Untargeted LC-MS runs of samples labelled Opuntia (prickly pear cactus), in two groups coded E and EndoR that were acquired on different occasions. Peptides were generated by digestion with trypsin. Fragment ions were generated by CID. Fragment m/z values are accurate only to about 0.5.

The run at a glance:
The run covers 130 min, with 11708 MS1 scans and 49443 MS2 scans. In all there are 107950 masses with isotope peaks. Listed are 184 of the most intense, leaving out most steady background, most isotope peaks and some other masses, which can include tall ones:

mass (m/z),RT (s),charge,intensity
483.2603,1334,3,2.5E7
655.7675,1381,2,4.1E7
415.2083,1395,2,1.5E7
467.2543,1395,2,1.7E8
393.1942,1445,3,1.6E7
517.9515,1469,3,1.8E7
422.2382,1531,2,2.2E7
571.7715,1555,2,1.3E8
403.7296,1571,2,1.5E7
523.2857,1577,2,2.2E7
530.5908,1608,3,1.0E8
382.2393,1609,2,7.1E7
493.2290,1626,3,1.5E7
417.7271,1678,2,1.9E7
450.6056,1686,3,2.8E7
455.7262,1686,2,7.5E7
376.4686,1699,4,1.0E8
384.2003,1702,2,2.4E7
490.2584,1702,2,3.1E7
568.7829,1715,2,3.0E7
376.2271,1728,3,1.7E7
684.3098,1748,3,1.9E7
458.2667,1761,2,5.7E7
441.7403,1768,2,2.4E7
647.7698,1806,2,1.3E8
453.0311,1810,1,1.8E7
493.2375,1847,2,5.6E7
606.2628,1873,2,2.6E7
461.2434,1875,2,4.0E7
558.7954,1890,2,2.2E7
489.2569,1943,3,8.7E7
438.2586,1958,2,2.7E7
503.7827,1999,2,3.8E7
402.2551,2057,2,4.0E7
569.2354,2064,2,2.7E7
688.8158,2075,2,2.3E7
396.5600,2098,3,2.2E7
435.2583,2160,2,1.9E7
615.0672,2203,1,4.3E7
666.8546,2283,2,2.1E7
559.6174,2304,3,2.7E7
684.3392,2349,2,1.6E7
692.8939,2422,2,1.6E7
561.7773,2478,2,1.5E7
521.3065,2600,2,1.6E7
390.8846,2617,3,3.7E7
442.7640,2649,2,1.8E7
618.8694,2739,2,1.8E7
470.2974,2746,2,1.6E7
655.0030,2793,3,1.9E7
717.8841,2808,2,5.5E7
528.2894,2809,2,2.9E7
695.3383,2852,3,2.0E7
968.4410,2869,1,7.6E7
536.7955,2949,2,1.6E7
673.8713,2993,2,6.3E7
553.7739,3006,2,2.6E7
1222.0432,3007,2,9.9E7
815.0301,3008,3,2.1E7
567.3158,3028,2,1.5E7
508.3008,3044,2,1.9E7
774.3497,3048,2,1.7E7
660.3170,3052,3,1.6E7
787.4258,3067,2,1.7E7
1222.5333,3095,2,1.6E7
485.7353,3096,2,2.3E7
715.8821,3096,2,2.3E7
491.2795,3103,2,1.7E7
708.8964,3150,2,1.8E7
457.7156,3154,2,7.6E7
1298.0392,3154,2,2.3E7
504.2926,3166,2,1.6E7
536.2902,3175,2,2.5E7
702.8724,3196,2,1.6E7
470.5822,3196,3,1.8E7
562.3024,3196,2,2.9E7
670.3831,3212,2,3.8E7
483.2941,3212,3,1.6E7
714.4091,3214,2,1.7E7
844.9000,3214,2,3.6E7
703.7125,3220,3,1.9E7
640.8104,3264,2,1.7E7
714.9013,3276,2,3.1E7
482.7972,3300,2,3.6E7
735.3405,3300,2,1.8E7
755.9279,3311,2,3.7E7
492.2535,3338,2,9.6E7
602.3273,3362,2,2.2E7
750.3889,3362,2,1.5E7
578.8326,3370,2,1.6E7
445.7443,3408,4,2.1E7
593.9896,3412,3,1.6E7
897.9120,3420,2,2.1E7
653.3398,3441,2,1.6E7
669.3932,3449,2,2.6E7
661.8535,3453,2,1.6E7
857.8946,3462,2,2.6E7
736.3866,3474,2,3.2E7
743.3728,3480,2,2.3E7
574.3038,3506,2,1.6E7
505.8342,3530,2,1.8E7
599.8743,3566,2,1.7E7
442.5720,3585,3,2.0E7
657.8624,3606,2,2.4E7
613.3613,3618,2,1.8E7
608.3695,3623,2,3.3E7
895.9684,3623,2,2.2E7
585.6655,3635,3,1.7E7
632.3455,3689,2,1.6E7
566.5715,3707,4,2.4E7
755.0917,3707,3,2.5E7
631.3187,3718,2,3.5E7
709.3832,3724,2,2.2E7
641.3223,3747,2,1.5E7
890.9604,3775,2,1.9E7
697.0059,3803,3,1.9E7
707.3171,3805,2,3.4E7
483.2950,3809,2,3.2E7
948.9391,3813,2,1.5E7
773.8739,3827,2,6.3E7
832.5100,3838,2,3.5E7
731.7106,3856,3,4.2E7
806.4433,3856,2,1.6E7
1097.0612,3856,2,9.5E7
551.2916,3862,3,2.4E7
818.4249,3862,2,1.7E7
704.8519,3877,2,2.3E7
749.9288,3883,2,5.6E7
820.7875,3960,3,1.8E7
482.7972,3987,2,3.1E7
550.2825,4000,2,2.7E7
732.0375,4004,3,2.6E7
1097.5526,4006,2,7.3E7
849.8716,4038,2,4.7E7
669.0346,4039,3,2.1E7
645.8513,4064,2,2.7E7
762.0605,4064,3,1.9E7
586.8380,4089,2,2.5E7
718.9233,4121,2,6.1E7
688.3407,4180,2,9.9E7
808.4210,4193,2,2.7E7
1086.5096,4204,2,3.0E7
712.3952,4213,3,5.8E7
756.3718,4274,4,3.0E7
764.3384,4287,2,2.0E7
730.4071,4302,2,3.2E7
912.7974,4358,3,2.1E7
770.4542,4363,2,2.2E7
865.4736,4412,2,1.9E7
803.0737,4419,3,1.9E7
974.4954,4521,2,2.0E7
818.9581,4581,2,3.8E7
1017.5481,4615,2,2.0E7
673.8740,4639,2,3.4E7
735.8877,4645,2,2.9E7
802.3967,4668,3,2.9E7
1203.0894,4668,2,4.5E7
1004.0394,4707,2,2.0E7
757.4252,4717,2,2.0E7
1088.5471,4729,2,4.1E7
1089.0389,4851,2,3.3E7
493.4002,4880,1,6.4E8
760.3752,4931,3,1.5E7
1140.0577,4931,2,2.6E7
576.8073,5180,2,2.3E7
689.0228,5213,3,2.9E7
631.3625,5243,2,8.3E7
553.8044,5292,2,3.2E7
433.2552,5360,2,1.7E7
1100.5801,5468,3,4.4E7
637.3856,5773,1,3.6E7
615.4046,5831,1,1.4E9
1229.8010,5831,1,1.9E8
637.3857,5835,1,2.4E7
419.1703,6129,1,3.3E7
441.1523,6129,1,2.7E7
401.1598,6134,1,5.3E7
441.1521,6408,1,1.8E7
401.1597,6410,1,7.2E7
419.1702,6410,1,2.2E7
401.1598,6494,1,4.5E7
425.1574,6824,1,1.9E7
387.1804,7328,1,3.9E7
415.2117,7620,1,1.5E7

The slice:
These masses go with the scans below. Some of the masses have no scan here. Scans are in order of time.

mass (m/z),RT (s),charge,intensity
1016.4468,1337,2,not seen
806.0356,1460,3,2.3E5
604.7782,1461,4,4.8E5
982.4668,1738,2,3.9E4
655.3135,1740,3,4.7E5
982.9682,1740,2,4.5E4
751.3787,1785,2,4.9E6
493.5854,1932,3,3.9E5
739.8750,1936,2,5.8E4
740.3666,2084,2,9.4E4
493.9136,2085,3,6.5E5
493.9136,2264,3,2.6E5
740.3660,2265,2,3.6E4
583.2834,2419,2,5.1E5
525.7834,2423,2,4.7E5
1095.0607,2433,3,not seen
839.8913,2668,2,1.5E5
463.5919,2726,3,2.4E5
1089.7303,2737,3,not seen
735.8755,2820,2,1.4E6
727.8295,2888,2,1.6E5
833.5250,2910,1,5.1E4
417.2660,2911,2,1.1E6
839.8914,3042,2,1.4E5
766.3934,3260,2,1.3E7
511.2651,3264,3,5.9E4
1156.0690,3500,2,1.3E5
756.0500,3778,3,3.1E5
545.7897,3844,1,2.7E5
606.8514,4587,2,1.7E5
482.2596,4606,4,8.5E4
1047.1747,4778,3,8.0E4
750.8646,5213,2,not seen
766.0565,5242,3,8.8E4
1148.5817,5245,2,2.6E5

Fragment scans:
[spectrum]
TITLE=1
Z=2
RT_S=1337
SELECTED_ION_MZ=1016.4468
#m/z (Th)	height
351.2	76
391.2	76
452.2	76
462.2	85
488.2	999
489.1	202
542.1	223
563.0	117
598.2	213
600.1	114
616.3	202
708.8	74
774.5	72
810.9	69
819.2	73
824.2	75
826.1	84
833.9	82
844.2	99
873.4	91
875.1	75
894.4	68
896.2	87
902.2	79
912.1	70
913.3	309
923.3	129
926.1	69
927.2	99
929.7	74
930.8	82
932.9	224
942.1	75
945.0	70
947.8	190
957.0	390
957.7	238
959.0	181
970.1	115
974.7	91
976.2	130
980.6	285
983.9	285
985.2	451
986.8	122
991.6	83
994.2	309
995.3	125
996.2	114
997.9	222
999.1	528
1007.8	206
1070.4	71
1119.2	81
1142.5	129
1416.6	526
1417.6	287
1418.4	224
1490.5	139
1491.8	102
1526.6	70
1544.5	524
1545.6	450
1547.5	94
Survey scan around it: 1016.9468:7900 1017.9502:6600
Fragment matches: 391.2 is y4 | 488.2 is y5 | 616.3 is y6 | 1490.5 is y13 | 932.9 is y16++ | 542.1 is b5 | 913.3 is b8 | 1416.6 is b12 | 708.8 is b12++ | 1544.5 is b13 | 957.0 is b17++ | 598.2 is y6-H2O | 923.3 is y16-H2O++ | 896.2 is b8-NH3 | 1526.6 is b13-H2O | 489.1 is y5 M+1 | 1417.6 is b12 M+1 | 1545.6 is b13 M+1
Peptide candidates:
1. APEEDKKDVEC[Carbamidomethyl]DQPPSST 90%

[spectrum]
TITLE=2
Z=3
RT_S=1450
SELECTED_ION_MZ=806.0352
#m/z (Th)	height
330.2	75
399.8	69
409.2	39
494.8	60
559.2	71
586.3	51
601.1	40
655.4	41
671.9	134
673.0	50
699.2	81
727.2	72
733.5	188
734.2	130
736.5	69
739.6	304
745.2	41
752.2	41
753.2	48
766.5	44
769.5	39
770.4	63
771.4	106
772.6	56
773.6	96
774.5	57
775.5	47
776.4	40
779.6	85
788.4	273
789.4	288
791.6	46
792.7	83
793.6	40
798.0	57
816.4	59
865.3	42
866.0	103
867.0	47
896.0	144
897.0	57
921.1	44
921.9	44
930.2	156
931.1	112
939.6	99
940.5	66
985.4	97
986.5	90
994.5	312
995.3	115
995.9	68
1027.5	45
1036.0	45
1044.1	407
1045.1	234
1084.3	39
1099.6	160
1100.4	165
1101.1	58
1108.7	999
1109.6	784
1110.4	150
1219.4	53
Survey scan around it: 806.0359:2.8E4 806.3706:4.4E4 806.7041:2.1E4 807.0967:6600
Fragment matches: 494.8 is y9++ | 671.9 is y12++ | 736.5 is y13++ | 930.2 is y16++ | 994.5 is y17++ | 1044.1 is y18++ | 1108.7 is y19++ | 739.6 is y19+++ | 330.2 is b3 | 586.3 is b10++ | 985.4 is y17-H2O++ | 788.4 is a7 | 1099.6 is y19-H2O++ or y10-H2O | 1100.4 is y10-NH3 or y19-NH3++
Peptide candidates:
1. TVEVEEEEEPKEGDEKPEGEK 99%

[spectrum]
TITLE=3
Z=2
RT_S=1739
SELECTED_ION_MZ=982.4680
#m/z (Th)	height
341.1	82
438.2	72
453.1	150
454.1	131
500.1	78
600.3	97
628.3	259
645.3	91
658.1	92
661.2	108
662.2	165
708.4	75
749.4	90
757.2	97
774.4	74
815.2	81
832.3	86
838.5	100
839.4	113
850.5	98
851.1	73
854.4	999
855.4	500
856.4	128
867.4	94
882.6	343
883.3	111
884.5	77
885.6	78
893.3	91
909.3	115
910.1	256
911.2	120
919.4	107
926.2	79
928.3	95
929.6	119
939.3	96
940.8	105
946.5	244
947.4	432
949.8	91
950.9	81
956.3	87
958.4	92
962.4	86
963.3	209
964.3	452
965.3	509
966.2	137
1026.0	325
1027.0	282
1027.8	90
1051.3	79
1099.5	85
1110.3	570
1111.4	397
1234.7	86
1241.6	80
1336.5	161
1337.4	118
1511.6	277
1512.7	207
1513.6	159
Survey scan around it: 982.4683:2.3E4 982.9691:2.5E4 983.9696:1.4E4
Fragment matches: 628.3 is y6 | 757.2 is y7 | 854.4 is y8 | 1511.6 is y14 | 882.6 is y16++ | 926.2 is y17++ | 453.1 is b4 | 867.4 is b8 | 1110.3 is b10 | 1336.5 is b12 | 839.4 is a8 | 855.4 is y8 M+1 | 1111.4 is b10 M+1 | 1337.4 is b12 M+1 | 1512.7 is y14 M+1
Peptide candidates:
1. ISHDPSTEQDPEPVDAVK 90%

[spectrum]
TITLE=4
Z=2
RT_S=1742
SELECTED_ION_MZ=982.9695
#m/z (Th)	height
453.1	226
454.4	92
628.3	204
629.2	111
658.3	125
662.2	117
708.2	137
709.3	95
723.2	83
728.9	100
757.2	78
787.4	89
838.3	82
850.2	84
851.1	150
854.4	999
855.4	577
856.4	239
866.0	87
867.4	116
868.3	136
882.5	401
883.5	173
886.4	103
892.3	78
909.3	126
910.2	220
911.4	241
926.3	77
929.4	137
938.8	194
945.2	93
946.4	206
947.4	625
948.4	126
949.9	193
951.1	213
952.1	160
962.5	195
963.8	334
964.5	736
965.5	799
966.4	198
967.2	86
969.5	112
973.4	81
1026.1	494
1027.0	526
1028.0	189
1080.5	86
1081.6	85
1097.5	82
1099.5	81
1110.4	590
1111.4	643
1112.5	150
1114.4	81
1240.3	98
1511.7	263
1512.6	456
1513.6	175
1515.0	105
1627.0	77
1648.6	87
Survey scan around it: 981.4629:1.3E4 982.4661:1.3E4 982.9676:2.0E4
Fragment matches: 628.3 is y6 | 757.2 is y7 | 854.4 is y8 | 969.5 is y9 | 1097.5 is y10 | 1511.7 is y14 | 882.5 is y16++ | 926.3 is y17++ | 453.1 is b4 | 867.4 is b8 | 1110.4 is b10 | 909.3 is b17++ | 1080.5 is y10-NH3 | 973.4 is p-H2O++ | 629.2 is y6 M+1 | 855.4 is y8 M+1
Peptide candidates:
1. ISHDPSTEQDPEPVDAVK selected as M+1 99%

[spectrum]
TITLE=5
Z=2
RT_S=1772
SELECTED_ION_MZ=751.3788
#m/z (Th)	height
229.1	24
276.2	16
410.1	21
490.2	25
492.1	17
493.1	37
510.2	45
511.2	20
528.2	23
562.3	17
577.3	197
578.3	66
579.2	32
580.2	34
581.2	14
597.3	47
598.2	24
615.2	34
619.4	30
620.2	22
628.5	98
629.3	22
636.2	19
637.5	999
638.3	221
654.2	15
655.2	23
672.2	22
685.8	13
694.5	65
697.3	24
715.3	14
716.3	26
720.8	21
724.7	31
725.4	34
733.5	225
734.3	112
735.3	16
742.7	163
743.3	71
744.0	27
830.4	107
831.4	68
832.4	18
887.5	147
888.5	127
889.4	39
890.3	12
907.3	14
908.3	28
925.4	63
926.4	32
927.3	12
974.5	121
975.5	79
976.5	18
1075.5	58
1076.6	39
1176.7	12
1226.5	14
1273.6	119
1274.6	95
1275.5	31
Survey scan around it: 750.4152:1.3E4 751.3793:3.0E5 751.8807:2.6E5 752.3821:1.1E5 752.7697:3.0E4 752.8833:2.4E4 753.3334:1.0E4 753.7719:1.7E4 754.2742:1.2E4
Fragment matches: 276.2 is y2 | 490.2 is y4 | 577.3 is y5 | 733.5 is y7 | 830.4 is y8 | 887.5 is y9 | 974.5 is y10 | 1075.5 is y11 | 1273.6 is y13 | 637.5 is y13++ | 694.5 is y14++ | 229.1 is b2 | 528.2 is b5 | 615.2 is b6 | 672.2 is b7 | 925.4 is b10 | 716.3 is y7-NH3 | 628.5 is y13-H2O++ | 410.1 is b4-NH3 | 510.2 is b5-H2O | 597.3 is b6-H2O | 654.2 is b7-H2O | 655.2 is b7-NH3 | 908.3 is b10-NH3 | 742.7 is p-H2O++ | 578.3 is y5 M+1 | 734.3 is y7 M+1 | 831.4 is y8 M+1 | 926.4 is b10 M+1 | 975.5 is y10 M+1 | 1076.6 is y11 M+1 | 1274.6 is y13 M+1
Peptide candidates:
1. NNPTTSGPGVSTLEK 99%

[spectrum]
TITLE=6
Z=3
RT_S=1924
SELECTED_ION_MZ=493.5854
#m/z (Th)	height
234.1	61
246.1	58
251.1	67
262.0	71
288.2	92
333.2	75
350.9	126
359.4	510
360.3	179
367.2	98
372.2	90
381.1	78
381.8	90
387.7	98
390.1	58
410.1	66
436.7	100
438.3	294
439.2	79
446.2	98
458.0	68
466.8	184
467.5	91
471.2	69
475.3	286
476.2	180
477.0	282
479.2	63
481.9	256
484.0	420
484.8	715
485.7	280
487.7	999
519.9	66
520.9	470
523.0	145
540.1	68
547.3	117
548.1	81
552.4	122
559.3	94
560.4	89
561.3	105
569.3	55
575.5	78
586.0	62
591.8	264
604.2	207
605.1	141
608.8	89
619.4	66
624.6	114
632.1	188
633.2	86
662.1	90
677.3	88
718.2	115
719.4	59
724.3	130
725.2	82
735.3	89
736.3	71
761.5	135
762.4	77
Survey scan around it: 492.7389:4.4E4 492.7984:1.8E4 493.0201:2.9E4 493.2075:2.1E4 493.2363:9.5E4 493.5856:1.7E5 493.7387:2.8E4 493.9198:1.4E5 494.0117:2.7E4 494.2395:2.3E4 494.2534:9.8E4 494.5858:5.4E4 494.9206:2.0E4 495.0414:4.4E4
Fragment matches: 288.2 is y2 | 547.3 is y5 | 604.2 is y6 | 718.2 is y7 | 632.1 is y12++ | 662.1 is b6 | 761.5 is b7 | 381.1 is b7++ | 466.8 is b9++ | 359.4 is y7++ or y3 | 487.7 is p-H2O+++ | 719.4 is y7 M+1 | 762.4 is b7 M+1
Peptide candidates:
1. TDKPYGVNGGMALR 90%

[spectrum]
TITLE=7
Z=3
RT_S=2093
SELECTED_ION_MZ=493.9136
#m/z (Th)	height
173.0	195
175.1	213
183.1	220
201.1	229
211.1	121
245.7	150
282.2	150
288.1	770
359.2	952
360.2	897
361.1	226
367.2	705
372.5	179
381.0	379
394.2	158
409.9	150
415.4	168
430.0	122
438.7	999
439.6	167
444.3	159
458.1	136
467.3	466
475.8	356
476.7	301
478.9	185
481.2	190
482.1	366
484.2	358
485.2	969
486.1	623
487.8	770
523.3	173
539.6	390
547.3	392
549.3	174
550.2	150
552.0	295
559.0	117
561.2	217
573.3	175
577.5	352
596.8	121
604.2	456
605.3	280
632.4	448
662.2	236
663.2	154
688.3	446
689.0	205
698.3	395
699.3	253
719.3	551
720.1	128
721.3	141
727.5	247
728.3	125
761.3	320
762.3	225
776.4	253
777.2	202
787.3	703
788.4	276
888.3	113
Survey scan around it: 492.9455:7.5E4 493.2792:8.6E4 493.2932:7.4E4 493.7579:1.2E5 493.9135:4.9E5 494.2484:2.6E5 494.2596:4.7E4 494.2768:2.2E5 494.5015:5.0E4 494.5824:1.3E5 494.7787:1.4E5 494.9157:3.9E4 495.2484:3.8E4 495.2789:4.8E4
Relative to scan 6, this peptide measures about 0.98 Da heavier. Recurring here: that scan's b6, b7, b7++, y2, y5, y6 and y12++.
Fragment matches: 175.1 is y1 | 288.1 is y2 | 359.2 is y3 | 245.7 is y4++ | 547.3 is y5 | 604.2 is y6 | 719.3 is y7 | 409.9 is y8++ | 632.4 is y12++ | 173.0 is b3++ | 662.2 is b6 | 761.3 is b7 | 381.0 is b7++ | 467.3 is b9++ | 561.2 is b11++ | 596.8 is b12++ | 458.1 is b9-H2O++ | 438.7 is b8++ or y9++ | 720.1 is y7 M+1
Peptide candidates:
1. TDKPYGVN[Deamidated]GGMALR 98%

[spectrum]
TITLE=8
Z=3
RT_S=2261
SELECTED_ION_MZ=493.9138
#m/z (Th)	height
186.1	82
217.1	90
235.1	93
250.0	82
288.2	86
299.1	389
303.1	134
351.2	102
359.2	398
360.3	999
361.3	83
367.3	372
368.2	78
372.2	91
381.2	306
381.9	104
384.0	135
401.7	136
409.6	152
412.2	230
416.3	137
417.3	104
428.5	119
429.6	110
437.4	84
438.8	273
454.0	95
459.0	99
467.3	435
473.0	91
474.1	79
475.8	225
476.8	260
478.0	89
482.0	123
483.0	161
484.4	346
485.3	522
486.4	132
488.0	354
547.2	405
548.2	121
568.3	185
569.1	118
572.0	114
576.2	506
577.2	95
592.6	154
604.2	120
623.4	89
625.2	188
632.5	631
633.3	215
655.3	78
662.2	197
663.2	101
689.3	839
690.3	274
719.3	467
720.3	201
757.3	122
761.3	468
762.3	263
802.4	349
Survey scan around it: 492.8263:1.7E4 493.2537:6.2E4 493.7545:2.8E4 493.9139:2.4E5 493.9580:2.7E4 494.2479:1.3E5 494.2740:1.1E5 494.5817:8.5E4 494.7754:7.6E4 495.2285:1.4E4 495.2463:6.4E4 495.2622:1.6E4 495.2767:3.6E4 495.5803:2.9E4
The same precursor as scan 7, but 3 min later. Shared peaks include that scan's b9++, y2, y3, y5, y6, y7, y8++ and y12++.
Fragment matches: 288.2 is y2 | 359.2 is y3 | 547.2 is y5 | 604.2 is y6 | 719.3 is y7 | 360.3 is y7++ | 409.6 is y8++ | 568.3 is y11++ | 632.5 is y12++ | 217.1 is b2 | 662.2 is b6 | 761.3 is b7 | 381.2 is b7++ | 467.3 is b9++ | 372.2 is b7-H2O++ | 303.1 is b5++ or y6++ | 488.0 is p-H2O+++ | 548.2 is y5 M+1 | 663.2 is b6 M+1 | 720.3 is y7 M+1 | 762.3 is b7 M+1
Peptide candidates:
1. TDKPYGVN[Deamidated]GGMALR 98%

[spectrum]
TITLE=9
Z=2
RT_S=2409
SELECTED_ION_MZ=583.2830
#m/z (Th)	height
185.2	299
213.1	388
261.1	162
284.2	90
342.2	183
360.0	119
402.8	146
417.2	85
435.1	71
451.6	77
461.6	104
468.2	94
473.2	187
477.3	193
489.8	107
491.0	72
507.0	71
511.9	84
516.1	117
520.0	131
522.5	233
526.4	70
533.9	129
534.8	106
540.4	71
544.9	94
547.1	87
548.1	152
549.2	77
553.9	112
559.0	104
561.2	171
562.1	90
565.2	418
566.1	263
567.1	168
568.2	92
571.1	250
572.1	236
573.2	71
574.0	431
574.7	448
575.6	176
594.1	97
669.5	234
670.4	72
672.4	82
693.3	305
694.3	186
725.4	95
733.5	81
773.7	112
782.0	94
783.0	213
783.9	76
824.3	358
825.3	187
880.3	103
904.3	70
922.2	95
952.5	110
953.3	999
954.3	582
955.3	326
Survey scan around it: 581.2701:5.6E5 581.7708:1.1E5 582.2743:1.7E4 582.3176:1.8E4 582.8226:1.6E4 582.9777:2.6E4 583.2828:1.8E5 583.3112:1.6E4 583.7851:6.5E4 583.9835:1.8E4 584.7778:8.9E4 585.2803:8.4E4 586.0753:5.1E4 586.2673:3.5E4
Fragment matches: 360.0 is y3 | 693.3 is y6 | 824.3 is y7 | 953.3 is y8 | 477.3 is y8++ | 533.9 is y9++ | 213.1 is b2 | 342.2 is b3 | 473.2 is b4 | 561.2 is y5-NH3 | 185.2 is a2 | 574.0 is p-H2O++ | 825.3 is y7 M+1 | 954.3 is y8 M+1
Peptide candidates:
1. VLEMDSMNVK 99%

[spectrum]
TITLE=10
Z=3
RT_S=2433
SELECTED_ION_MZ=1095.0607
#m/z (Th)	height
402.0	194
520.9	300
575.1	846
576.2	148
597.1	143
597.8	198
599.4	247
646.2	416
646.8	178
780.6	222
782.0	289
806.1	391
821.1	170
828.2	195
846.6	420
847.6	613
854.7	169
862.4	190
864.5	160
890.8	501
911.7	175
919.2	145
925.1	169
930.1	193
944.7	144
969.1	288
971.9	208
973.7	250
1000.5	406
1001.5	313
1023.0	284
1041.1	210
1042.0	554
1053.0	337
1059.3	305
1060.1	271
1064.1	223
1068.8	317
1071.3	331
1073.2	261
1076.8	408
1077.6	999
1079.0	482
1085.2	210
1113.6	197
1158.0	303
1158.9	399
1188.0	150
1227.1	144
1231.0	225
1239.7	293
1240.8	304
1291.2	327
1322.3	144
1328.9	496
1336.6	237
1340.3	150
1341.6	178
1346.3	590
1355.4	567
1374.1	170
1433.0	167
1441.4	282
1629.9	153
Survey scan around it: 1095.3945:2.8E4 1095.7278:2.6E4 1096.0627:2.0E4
Fragment matches: 575.1 is y5 | 646.2 is y6 | 806.1 is y7 | 969.1 is y8 | 520.9 is y9++ | 890.8 is y16++ | 1023.0 is y18++ | 1328.9 is y23++ | 1441.4 is y25++ | 402.0 is b4 | 1340.3 is b12 | 1158.0 is b21++ | 1239.7 is b22++ | 1355.4 is b24++ | 1322.3 is b12-H2O | 780.6 is b14++ or y14++ | 862.4 is y15++ or b15++ | 576.2 is y5 M+1
Peptide candidates:
1. GSPC[Carbamidomethyl]PEGM[Oxidation]C[Carbamidomethyl]C[Carbamidomethyl]STYGYC[Carbamidomethyl]GSTDAYC[Carbamidomethyl]APGNC[Carbamidomethyl]K 90%

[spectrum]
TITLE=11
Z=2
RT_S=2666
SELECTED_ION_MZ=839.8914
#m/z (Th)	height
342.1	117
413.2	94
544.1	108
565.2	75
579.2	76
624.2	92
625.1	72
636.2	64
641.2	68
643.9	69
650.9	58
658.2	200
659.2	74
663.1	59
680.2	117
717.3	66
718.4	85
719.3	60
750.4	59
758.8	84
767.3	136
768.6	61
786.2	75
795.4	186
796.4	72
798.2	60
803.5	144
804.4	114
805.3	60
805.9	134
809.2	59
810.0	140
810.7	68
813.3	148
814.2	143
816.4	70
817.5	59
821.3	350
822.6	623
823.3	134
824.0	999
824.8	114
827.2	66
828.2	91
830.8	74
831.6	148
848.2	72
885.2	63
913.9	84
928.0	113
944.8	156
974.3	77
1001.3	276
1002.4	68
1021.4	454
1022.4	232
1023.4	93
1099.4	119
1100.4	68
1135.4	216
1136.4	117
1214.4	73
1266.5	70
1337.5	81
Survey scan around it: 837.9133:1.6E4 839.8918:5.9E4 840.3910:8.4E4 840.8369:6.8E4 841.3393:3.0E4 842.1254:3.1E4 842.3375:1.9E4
Fragment matches: 579.2 is y5 | 680.2 is y6 | 795.4 is y7 | 1021.4 is y9 | 1135.4 is y10 | 1266.5 is y11 | 1337.5 is y12 | 342.1 is b3 | 413.2 is b4 | 544.1 is b5 | 658.2 is b6 | 1100.4 is b10 | 641.2 is b6-NH3 | 830.8 is p-H2O++ | 659.2 is b6 M+1 | 796.4 is y7 M+1 | 1022.4 is y9 M+1 | 1136.4 is y10 M+1
Peptide candidates:
1. NQVAMNPEN[Deamidated]TVFDAK 98%

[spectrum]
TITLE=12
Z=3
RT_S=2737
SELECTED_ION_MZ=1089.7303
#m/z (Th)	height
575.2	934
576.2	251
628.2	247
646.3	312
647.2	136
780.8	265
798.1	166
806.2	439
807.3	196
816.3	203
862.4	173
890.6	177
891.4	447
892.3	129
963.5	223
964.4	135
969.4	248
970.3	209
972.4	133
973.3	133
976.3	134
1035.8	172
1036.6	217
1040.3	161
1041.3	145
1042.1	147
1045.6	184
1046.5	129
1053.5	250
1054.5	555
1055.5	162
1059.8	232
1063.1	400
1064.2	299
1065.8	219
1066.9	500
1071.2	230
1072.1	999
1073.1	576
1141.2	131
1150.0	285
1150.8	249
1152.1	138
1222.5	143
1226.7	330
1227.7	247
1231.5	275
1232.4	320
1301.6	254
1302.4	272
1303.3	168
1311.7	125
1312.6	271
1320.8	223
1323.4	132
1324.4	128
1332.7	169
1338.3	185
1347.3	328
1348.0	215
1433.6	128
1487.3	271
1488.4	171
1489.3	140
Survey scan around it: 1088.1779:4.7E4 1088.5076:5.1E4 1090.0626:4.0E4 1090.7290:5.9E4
Against scan 10, this peptide measures about 15.99 Da lighter. The peaks in common include that scan's y5, y6, y7 and y8. Shifted by that mass, divided by the ion's charge: that scan's b21++ to 1150.0, b22++ to 1231.5, b24++ to 1347.3, y25++ to 1433.6.
Fragment matches: 575.2 is y5 | 646.3 is y6 | 806.2 is y7 | 969.4 is y8 | 1040.3 is y9 | 780.8 is y14++ | 862.4 is y15++ | 972.4 is y17++ | 1066.9 is y19++ | 1226.7 is y21++ | 1433.6 is y25++ | 628.2 is b6 | 816.3 is b8 | 976.3 is b9 | 1150.0 is b21++ | 1231.5 is b22++ | 1347.3 is b24++ | 1222.5 is b22-H2O++ | 1302.4 is b23-H2O++ | 1311.7 is b23++ or y23-H2O++ | 576.2 is y5 M+1 | 647.2 is y6 M+1 | 807.3 is y7 M+1
Peptide candidates:
1. GSPC[Carbamidomethyl]PEGMC[Carbamidomethyl]C[Carbamidomethyl]STYGYC[Carbamidomethyl]GSTDAYC[Carbamidomethyl]APGNC[Carbamidomethyl]K 99%

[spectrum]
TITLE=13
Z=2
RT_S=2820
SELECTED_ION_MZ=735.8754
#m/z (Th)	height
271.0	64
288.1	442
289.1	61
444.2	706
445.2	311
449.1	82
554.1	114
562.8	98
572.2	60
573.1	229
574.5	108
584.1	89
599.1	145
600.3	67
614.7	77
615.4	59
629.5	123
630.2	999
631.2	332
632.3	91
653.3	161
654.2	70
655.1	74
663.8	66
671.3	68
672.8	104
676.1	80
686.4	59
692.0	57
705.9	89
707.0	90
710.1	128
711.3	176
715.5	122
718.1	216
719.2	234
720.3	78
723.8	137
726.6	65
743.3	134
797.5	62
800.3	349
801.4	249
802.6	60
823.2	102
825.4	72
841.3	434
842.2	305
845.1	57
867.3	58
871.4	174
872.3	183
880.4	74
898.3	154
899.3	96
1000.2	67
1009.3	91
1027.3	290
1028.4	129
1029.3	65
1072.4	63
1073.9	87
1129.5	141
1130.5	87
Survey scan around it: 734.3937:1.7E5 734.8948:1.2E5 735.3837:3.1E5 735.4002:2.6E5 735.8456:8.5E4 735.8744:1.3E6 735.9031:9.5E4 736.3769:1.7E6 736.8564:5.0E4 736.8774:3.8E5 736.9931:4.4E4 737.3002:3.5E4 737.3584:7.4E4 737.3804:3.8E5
Fragment matches: 444.2 is y4 | 573.1 is y5 | 630.2 is y6 | 743.3 is y7 | 800.3 is y8 | 1129.5 is y11 | 614.7 is y12++ | 572.2 is b5 | 841.3 is b8 | 898.3 is b9 | 1027.3 is b10 | 554.1 is b5-H2O | 653.3 is b6-H2O | 880.4 is b9-H2O | 631.2 is y6 M+1 | 899.3 is b9 M+1 | 1028.4 is b10 M+1 | 1130.5 is y11 M+1
Peptide candidates:
1. ELVDDVGIGEPATR 99%

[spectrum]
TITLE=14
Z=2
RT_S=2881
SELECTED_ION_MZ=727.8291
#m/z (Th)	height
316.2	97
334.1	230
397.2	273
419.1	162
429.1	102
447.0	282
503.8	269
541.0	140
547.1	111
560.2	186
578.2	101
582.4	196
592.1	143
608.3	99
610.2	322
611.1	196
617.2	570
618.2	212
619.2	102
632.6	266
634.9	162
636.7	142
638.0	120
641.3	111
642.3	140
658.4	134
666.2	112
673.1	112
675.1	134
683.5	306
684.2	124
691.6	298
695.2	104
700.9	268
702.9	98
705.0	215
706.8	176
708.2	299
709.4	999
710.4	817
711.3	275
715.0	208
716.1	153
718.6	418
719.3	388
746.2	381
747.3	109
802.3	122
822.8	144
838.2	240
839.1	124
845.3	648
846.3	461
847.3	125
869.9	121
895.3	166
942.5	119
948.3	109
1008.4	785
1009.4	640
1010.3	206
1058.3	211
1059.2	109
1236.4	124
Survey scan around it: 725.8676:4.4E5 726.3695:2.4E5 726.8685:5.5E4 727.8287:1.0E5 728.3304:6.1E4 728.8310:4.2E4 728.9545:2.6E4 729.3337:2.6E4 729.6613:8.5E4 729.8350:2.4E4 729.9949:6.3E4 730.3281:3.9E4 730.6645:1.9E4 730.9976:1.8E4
Fragment matches: 397.2 is y3 | 560.2 is y4 | 617.2 is y5 | 746.2 is y6 | 845.3 is y7 | 1008.4 is y8 | 1236.4 is y10 | 334.1 is b3 | 447.0 is b4 | 610.2 is b5 | 838.2 is b7 | 895.3 is b8 | 1058.3 is b9 | 429.1 is b4-H2O | 592.1 is b5-H2O | 419.1 is a4 | 718.6 is p-H2O++ | 618.2 is y5 M+1 | 747.3 is y6 M+1 | 839.1 is b7 M+1 | 1009.4 is y8 M+1 | 1059.2 is b9 M+1
Peptide candidates:
1. MSDLYVEGYSYK 99%

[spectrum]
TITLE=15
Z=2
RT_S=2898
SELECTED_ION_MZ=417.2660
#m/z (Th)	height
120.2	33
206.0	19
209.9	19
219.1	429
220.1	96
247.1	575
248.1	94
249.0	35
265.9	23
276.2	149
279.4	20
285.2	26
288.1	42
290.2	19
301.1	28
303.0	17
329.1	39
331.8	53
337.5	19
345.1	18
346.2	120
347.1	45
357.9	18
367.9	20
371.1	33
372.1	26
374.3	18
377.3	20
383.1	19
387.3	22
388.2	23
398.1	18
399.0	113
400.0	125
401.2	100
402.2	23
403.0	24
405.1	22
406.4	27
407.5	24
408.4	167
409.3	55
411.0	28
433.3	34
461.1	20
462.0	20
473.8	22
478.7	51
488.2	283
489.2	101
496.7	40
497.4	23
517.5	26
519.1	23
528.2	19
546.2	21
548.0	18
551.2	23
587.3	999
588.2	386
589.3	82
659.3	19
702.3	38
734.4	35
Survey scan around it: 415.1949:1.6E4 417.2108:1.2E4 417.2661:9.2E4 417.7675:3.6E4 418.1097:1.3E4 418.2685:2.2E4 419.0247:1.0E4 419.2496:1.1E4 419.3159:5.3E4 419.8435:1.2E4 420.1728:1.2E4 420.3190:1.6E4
Fragment matches: 288.1 is y2 | 488.2 is y4 | 587.3 is y5 | 734.4 is y6 | 247.1 is b2 | 346.2 is b3 | 433.3 is b4 | 546.2 is b5 | 219.1 is a2 | 408.4 is p-H2O++ | 120.2 is Imm-F | 489.2 is y4 M+1 | 588.2 is y5 M+1
Peptide candidates:
1. VFVSILR 99%

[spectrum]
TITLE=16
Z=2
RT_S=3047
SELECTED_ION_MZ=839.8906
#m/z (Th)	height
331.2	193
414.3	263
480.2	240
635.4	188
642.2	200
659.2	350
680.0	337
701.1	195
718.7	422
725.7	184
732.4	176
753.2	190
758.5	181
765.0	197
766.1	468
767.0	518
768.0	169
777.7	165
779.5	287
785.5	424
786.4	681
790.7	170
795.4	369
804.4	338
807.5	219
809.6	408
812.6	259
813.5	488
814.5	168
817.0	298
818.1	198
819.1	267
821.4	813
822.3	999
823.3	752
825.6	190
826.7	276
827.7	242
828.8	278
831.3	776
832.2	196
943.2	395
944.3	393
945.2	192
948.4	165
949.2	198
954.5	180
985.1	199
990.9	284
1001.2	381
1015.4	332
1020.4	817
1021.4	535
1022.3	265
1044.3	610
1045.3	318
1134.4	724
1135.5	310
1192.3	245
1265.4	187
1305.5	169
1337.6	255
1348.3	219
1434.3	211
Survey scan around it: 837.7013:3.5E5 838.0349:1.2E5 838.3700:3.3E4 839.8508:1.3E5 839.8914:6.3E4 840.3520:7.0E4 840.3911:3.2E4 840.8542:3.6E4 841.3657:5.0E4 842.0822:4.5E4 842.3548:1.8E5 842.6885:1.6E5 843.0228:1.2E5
Fragment matches: 480.2 is y4 | 1020.4 is y9 | 1134.4 is y10 | 1265.4 is y11 | 718.7 is y13++ | 414.3 is b4 | 659.2 is b6 | 642.2 is b6-NH3 | 1021.4 is y9 M+1 | 1135.5 is y10 M+1
Peptide candidates:
1. NQ[Deamidated]VAMNPENTVFDAK 25%
2. N[Deamidated]QVAMNPENTVFDAK 20%
3. NQVAMN[Deamidated]PENTVFDAK 10%
Same sequence; the site is what is uncertain.

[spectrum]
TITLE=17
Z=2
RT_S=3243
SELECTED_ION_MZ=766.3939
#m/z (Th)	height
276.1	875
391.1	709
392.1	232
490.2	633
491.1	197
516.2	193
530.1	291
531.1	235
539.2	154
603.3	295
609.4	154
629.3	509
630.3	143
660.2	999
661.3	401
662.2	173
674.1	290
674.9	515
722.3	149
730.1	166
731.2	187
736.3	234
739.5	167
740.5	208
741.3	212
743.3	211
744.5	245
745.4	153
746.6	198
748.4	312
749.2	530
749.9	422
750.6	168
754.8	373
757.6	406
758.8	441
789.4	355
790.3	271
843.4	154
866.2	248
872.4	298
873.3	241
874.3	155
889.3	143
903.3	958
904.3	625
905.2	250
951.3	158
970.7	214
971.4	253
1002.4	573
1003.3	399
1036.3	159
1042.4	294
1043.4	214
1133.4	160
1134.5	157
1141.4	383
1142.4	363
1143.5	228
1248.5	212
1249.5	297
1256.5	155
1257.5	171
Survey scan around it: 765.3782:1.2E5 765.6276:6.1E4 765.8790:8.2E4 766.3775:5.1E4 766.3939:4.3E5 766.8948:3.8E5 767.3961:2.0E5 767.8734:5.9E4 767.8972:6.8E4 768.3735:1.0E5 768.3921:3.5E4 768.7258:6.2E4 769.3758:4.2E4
Fragment matches: 276.1 is y2 | 391.1 is y3 | 490.2 is y4 | 603.3 is y5 | 660.2 is y6 | 789.4 is y7 | 903.3 is y8 | 1002.4 is y9 | 1133.4 is y10 | 1248.5 is y11 | 530.1 is b5 | 629.3 is b6 | 743.3 is b7 | 872.4 is b8 | 1042.4 is b10 | 1141.4 is b11 | 1256.5 is b12 | 757.6 is p-H2O++ | 392.1 is y3 M+1 | 491.1 is y4 M+1 | 630.3 is b6 M+1 | 661.3 is y6 M+1 | 904.3 is y8 M+1 | 1003.3 is y9 M+1 | 1043.4 is b10 M+1
Peptide candidates:
1. IAVDMVNEGIVDTR 99%

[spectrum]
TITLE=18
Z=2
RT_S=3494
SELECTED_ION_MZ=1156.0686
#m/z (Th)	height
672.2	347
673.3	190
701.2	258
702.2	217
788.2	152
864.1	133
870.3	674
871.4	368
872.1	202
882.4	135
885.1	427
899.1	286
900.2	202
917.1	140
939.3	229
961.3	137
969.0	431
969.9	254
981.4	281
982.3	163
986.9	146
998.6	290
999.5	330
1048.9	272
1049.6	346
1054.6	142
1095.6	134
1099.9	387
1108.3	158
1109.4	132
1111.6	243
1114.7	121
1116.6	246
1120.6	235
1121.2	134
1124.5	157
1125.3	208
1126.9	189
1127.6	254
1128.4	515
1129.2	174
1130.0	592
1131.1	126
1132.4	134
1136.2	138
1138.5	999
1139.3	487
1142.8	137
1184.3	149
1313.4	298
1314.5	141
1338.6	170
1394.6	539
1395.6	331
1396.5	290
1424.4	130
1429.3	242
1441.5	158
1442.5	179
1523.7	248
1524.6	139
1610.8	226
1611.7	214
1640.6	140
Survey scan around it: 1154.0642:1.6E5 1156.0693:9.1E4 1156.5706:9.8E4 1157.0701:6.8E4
Fragment matches: 672.2 is y6 | 870.3 is y8 | 998.6 is y9 | 1127.6 is y10 | 1394.6 is y13 | 1523.7 is y14 | 1610.8 is y15 | 701.2 is b7 | 788.2 is b8 | 917.1 is b9 | 1184.3 is b12 | 1313.4 is b13 | 1441.5 is b14 | 981.4 is y9-NH3 | 673.3 is y6 M+1 | 871.4 is y8 M+1 | 982.3 is y9-NH3 M+1 | 1314.5 is b13 M+1 | 1395.6 is y13 M+1 | 1524.6 is y14 M+1 | 1611.7 is y15 M+1
Peptide candidates:
1. DVGDSNLSEGPIEQPTPLSEVK 90%

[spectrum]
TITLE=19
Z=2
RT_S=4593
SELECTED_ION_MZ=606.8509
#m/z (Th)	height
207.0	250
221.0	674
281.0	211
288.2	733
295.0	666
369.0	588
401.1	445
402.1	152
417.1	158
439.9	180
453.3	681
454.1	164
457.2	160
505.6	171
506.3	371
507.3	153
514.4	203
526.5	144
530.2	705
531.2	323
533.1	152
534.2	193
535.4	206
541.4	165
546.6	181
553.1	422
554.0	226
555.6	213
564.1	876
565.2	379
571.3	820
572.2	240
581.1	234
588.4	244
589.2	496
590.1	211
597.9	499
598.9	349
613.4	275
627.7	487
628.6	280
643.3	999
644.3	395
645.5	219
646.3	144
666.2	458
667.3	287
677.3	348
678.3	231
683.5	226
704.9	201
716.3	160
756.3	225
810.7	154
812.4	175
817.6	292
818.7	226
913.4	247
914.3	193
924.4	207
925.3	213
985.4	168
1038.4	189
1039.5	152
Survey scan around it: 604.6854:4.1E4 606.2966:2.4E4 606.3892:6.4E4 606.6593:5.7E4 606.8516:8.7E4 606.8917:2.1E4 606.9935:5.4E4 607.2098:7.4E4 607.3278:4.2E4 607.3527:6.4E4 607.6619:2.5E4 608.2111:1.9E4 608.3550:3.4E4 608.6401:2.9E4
Fragment matches: 288.2 is y2 | 401.1 is y3 | 530.2 is y4 | 643.3 is y5 | 756.3 is y6 | 985.4 is y8 | 457.2 is b5 | 683.5 is b7 | 812.4 is b8 | 925.3 is b9 | 1038.4 is b10 | 597.9 is p-H2O++ | 402.1 is y3 M+1 | 531.2 is y4 M+1 | 644.3 is y5 M+1 | 1039.5 is b10 M+1
Peptide candidates:
1. GGIDNLIEILR 95%

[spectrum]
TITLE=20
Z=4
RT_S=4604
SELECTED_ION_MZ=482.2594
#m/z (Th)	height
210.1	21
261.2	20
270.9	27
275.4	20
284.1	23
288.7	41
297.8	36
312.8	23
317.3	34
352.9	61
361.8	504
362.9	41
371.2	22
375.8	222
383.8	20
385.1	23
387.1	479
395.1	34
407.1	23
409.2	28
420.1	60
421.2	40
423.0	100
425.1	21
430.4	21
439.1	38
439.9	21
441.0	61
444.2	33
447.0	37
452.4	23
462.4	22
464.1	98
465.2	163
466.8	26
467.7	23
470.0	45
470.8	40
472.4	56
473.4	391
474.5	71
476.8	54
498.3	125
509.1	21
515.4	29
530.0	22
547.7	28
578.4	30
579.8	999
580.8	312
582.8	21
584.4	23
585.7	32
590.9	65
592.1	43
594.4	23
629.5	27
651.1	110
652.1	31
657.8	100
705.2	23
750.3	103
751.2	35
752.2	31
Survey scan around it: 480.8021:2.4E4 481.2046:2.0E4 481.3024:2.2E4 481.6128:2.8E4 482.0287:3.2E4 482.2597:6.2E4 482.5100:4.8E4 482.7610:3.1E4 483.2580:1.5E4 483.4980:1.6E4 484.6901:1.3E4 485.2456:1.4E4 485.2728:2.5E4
Fragment matches: 284.1 is y2 | 498.3 is y4 | 579.8 is y10++ | 387.1 is y10+++ | 657.8 is y12++ | 261.2 is b2 | 750.3 is b7-H2O | 751.2 is b7-H2O M+1
Peptide candidates:
1. EMHLTGVYDLVAVLTHK 99%

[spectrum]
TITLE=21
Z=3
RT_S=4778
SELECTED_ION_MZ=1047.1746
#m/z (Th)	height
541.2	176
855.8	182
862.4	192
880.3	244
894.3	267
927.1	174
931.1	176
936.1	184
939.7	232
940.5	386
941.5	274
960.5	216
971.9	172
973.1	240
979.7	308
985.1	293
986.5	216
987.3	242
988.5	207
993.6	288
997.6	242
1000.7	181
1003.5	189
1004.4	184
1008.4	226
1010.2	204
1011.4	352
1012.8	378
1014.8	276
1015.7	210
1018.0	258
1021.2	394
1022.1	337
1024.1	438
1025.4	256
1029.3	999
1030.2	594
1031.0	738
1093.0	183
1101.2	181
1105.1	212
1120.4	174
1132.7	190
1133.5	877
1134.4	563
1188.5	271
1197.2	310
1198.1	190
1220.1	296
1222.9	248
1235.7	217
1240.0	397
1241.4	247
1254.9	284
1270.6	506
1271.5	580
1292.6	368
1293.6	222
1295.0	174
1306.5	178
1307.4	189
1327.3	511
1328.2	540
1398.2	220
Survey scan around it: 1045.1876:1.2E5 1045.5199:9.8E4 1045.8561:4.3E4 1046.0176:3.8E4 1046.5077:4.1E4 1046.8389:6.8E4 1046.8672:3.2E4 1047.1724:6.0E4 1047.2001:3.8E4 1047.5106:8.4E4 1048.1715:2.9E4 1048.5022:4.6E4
Fragment matches: -
Peptide candidates: unknown

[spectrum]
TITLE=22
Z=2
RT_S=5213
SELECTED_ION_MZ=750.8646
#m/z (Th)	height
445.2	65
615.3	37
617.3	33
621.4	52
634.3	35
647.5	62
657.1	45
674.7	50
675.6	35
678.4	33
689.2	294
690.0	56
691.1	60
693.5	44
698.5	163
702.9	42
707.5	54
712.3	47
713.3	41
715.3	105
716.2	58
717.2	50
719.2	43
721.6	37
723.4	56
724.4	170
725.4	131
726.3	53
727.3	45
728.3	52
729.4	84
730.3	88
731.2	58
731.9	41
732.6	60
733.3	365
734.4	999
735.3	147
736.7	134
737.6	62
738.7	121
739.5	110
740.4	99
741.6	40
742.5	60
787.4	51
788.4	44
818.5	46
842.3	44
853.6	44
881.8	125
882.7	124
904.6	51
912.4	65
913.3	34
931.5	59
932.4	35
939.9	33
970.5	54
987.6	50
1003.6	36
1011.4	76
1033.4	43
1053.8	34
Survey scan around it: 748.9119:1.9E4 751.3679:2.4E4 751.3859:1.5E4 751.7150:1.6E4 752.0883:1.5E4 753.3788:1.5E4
Fragment matches: -
Peptide candidates: no reliable match

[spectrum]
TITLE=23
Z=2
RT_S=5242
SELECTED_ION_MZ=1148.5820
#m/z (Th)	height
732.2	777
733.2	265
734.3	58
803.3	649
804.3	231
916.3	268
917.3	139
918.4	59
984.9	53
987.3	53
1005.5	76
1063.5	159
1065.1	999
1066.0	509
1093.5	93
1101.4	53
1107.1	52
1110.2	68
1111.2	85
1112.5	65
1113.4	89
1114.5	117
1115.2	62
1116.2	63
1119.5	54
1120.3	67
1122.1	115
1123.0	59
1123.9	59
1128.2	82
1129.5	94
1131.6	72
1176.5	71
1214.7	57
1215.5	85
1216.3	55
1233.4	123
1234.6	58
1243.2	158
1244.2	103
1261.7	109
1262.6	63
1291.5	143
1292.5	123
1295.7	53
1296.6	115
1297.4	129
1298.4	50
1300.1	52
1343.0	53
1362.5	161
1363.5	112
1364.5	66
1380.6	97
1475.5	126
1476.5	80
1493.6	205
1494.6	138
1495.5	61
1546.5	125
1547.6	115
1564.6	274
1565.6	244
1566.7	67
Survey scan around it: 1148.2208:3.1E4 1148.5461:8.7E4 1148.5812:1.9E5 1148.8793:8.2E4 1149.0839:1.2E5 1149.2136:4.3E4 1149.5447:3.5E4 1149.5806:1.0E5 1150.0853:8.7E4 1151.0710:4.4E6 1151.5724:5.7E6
Fragment matches: 732.2 is y7 | 803.3 is y8 | 1063.5 is y10 | 1176.5 is y11 | 1291.5 is y12 | 1005.5 is b10 | 1120.3 is b11 | 1233.4 is b12 | 1380.6 is b13 | 1493.6 is b14 | 1564.6 is b15 | 987.3 is b10-H2O | 1215.5 is b12-H2O | 916.3 is y9 or b9-H2O | 1362.5 is y13 or b13-H2O | 1475.5 is y14 or b14-H2O | 1546.5 is y15 or b15-H2O | 733.2 is y7 M+1 | 804.3 is y8 M+1 | 1216.3 is b12-H2O M+1 | 1234.6 is b12 M+1 | 1292.5 is y12 M+1 | 1494.6 is b14 M+1 | 1565.6 is b15 M+1
Peptide candidates:
1. YATGDEIALADLFLAPQMGATK 90%

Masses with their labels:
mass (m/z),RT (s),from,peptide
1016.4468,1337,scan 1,APEEDKKDVEC[Carbamidomethyl]DQPPSST
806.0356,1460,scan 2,TVEVEEEEEPKEGDEKPEGEK
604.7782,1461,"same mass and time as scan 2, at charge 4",TVEVEEEEEPKEGDEKPEGEK
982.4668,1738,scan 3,ISHDPSTEQDPEPVDAVK
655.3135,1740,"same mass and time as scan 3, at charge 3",ISHDPSTEQDPEPVDAVK
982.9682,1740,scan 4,ISHDPSTEQDPEPVDAVK selected as M+1
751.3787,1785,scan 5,NNPTTSGPGVSTLEK
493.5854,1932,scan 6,TDKPYGVNGGMALR
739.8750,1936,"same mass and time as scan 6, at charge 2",TDKPYGVNGGMALR
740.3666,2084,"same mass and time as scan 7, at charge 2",TDKPYGVN[Deamidated]GGMALR
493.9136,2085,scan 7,TDKPYGVN[Deamidated]GGMALR
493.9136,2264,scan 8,TDKPYGVN[Deamidated]GGMALR
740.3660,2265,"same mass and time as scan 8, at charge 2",TDKPYGVN[Deamidated]GGMALR
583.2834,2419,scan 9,VLEMDSMNVK
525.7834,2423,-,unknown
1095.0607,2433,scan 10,GSPC[Carbamidomethyl]PEGM[Oxidation]C[Carbamidomethyl]C[Carbamidomethyl]STYGYC[Carbamidomethyl]GSTDAYC[Carbamidomethyl]APGNC[Carbamidomethyl]K
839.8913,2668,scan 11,NQVAMNPEN[Deamidated]TVFDAK
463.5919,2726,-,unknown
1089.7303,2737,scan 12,GSPC[Carbamidomethyl]PEGMC[Carbamidomethyl]C[Carbamidomethyl]STYGYC[Carbamidomethyl]GSTDAYC[Carbamidomethyl]APGNC[Carbamidomethyl]K
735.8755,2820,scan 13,ELVDDVGIGEPATR
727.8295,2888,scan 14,MSDLYVEGYSYK
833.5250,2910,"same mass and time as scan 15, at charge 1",VFVSILR
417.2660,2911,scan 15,VFVSILR
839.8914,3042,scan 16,NQ[Deamidated]VAMNPENTVFDAK (only a guess)
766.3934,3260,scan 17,IAVDMVNEGIVDTR
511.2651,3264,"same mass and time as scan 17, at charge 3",IAVDMVNEGIVDTR
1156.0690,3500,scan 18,DVGDSNLSEGPIEQPTPLSEVK
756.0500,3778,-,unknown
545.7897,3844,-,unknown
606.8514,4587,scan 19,GGIDNLIEILR
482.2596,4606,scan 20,EMHLTGVYDLVAVLTHK
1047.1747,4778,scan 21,unknown
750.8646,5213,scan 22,unknown
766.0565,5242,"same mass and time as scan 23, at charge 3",YATGDEIALADLFLAPQMGATK
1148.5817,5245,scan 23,YATGDEIALADLFLAPQMGATK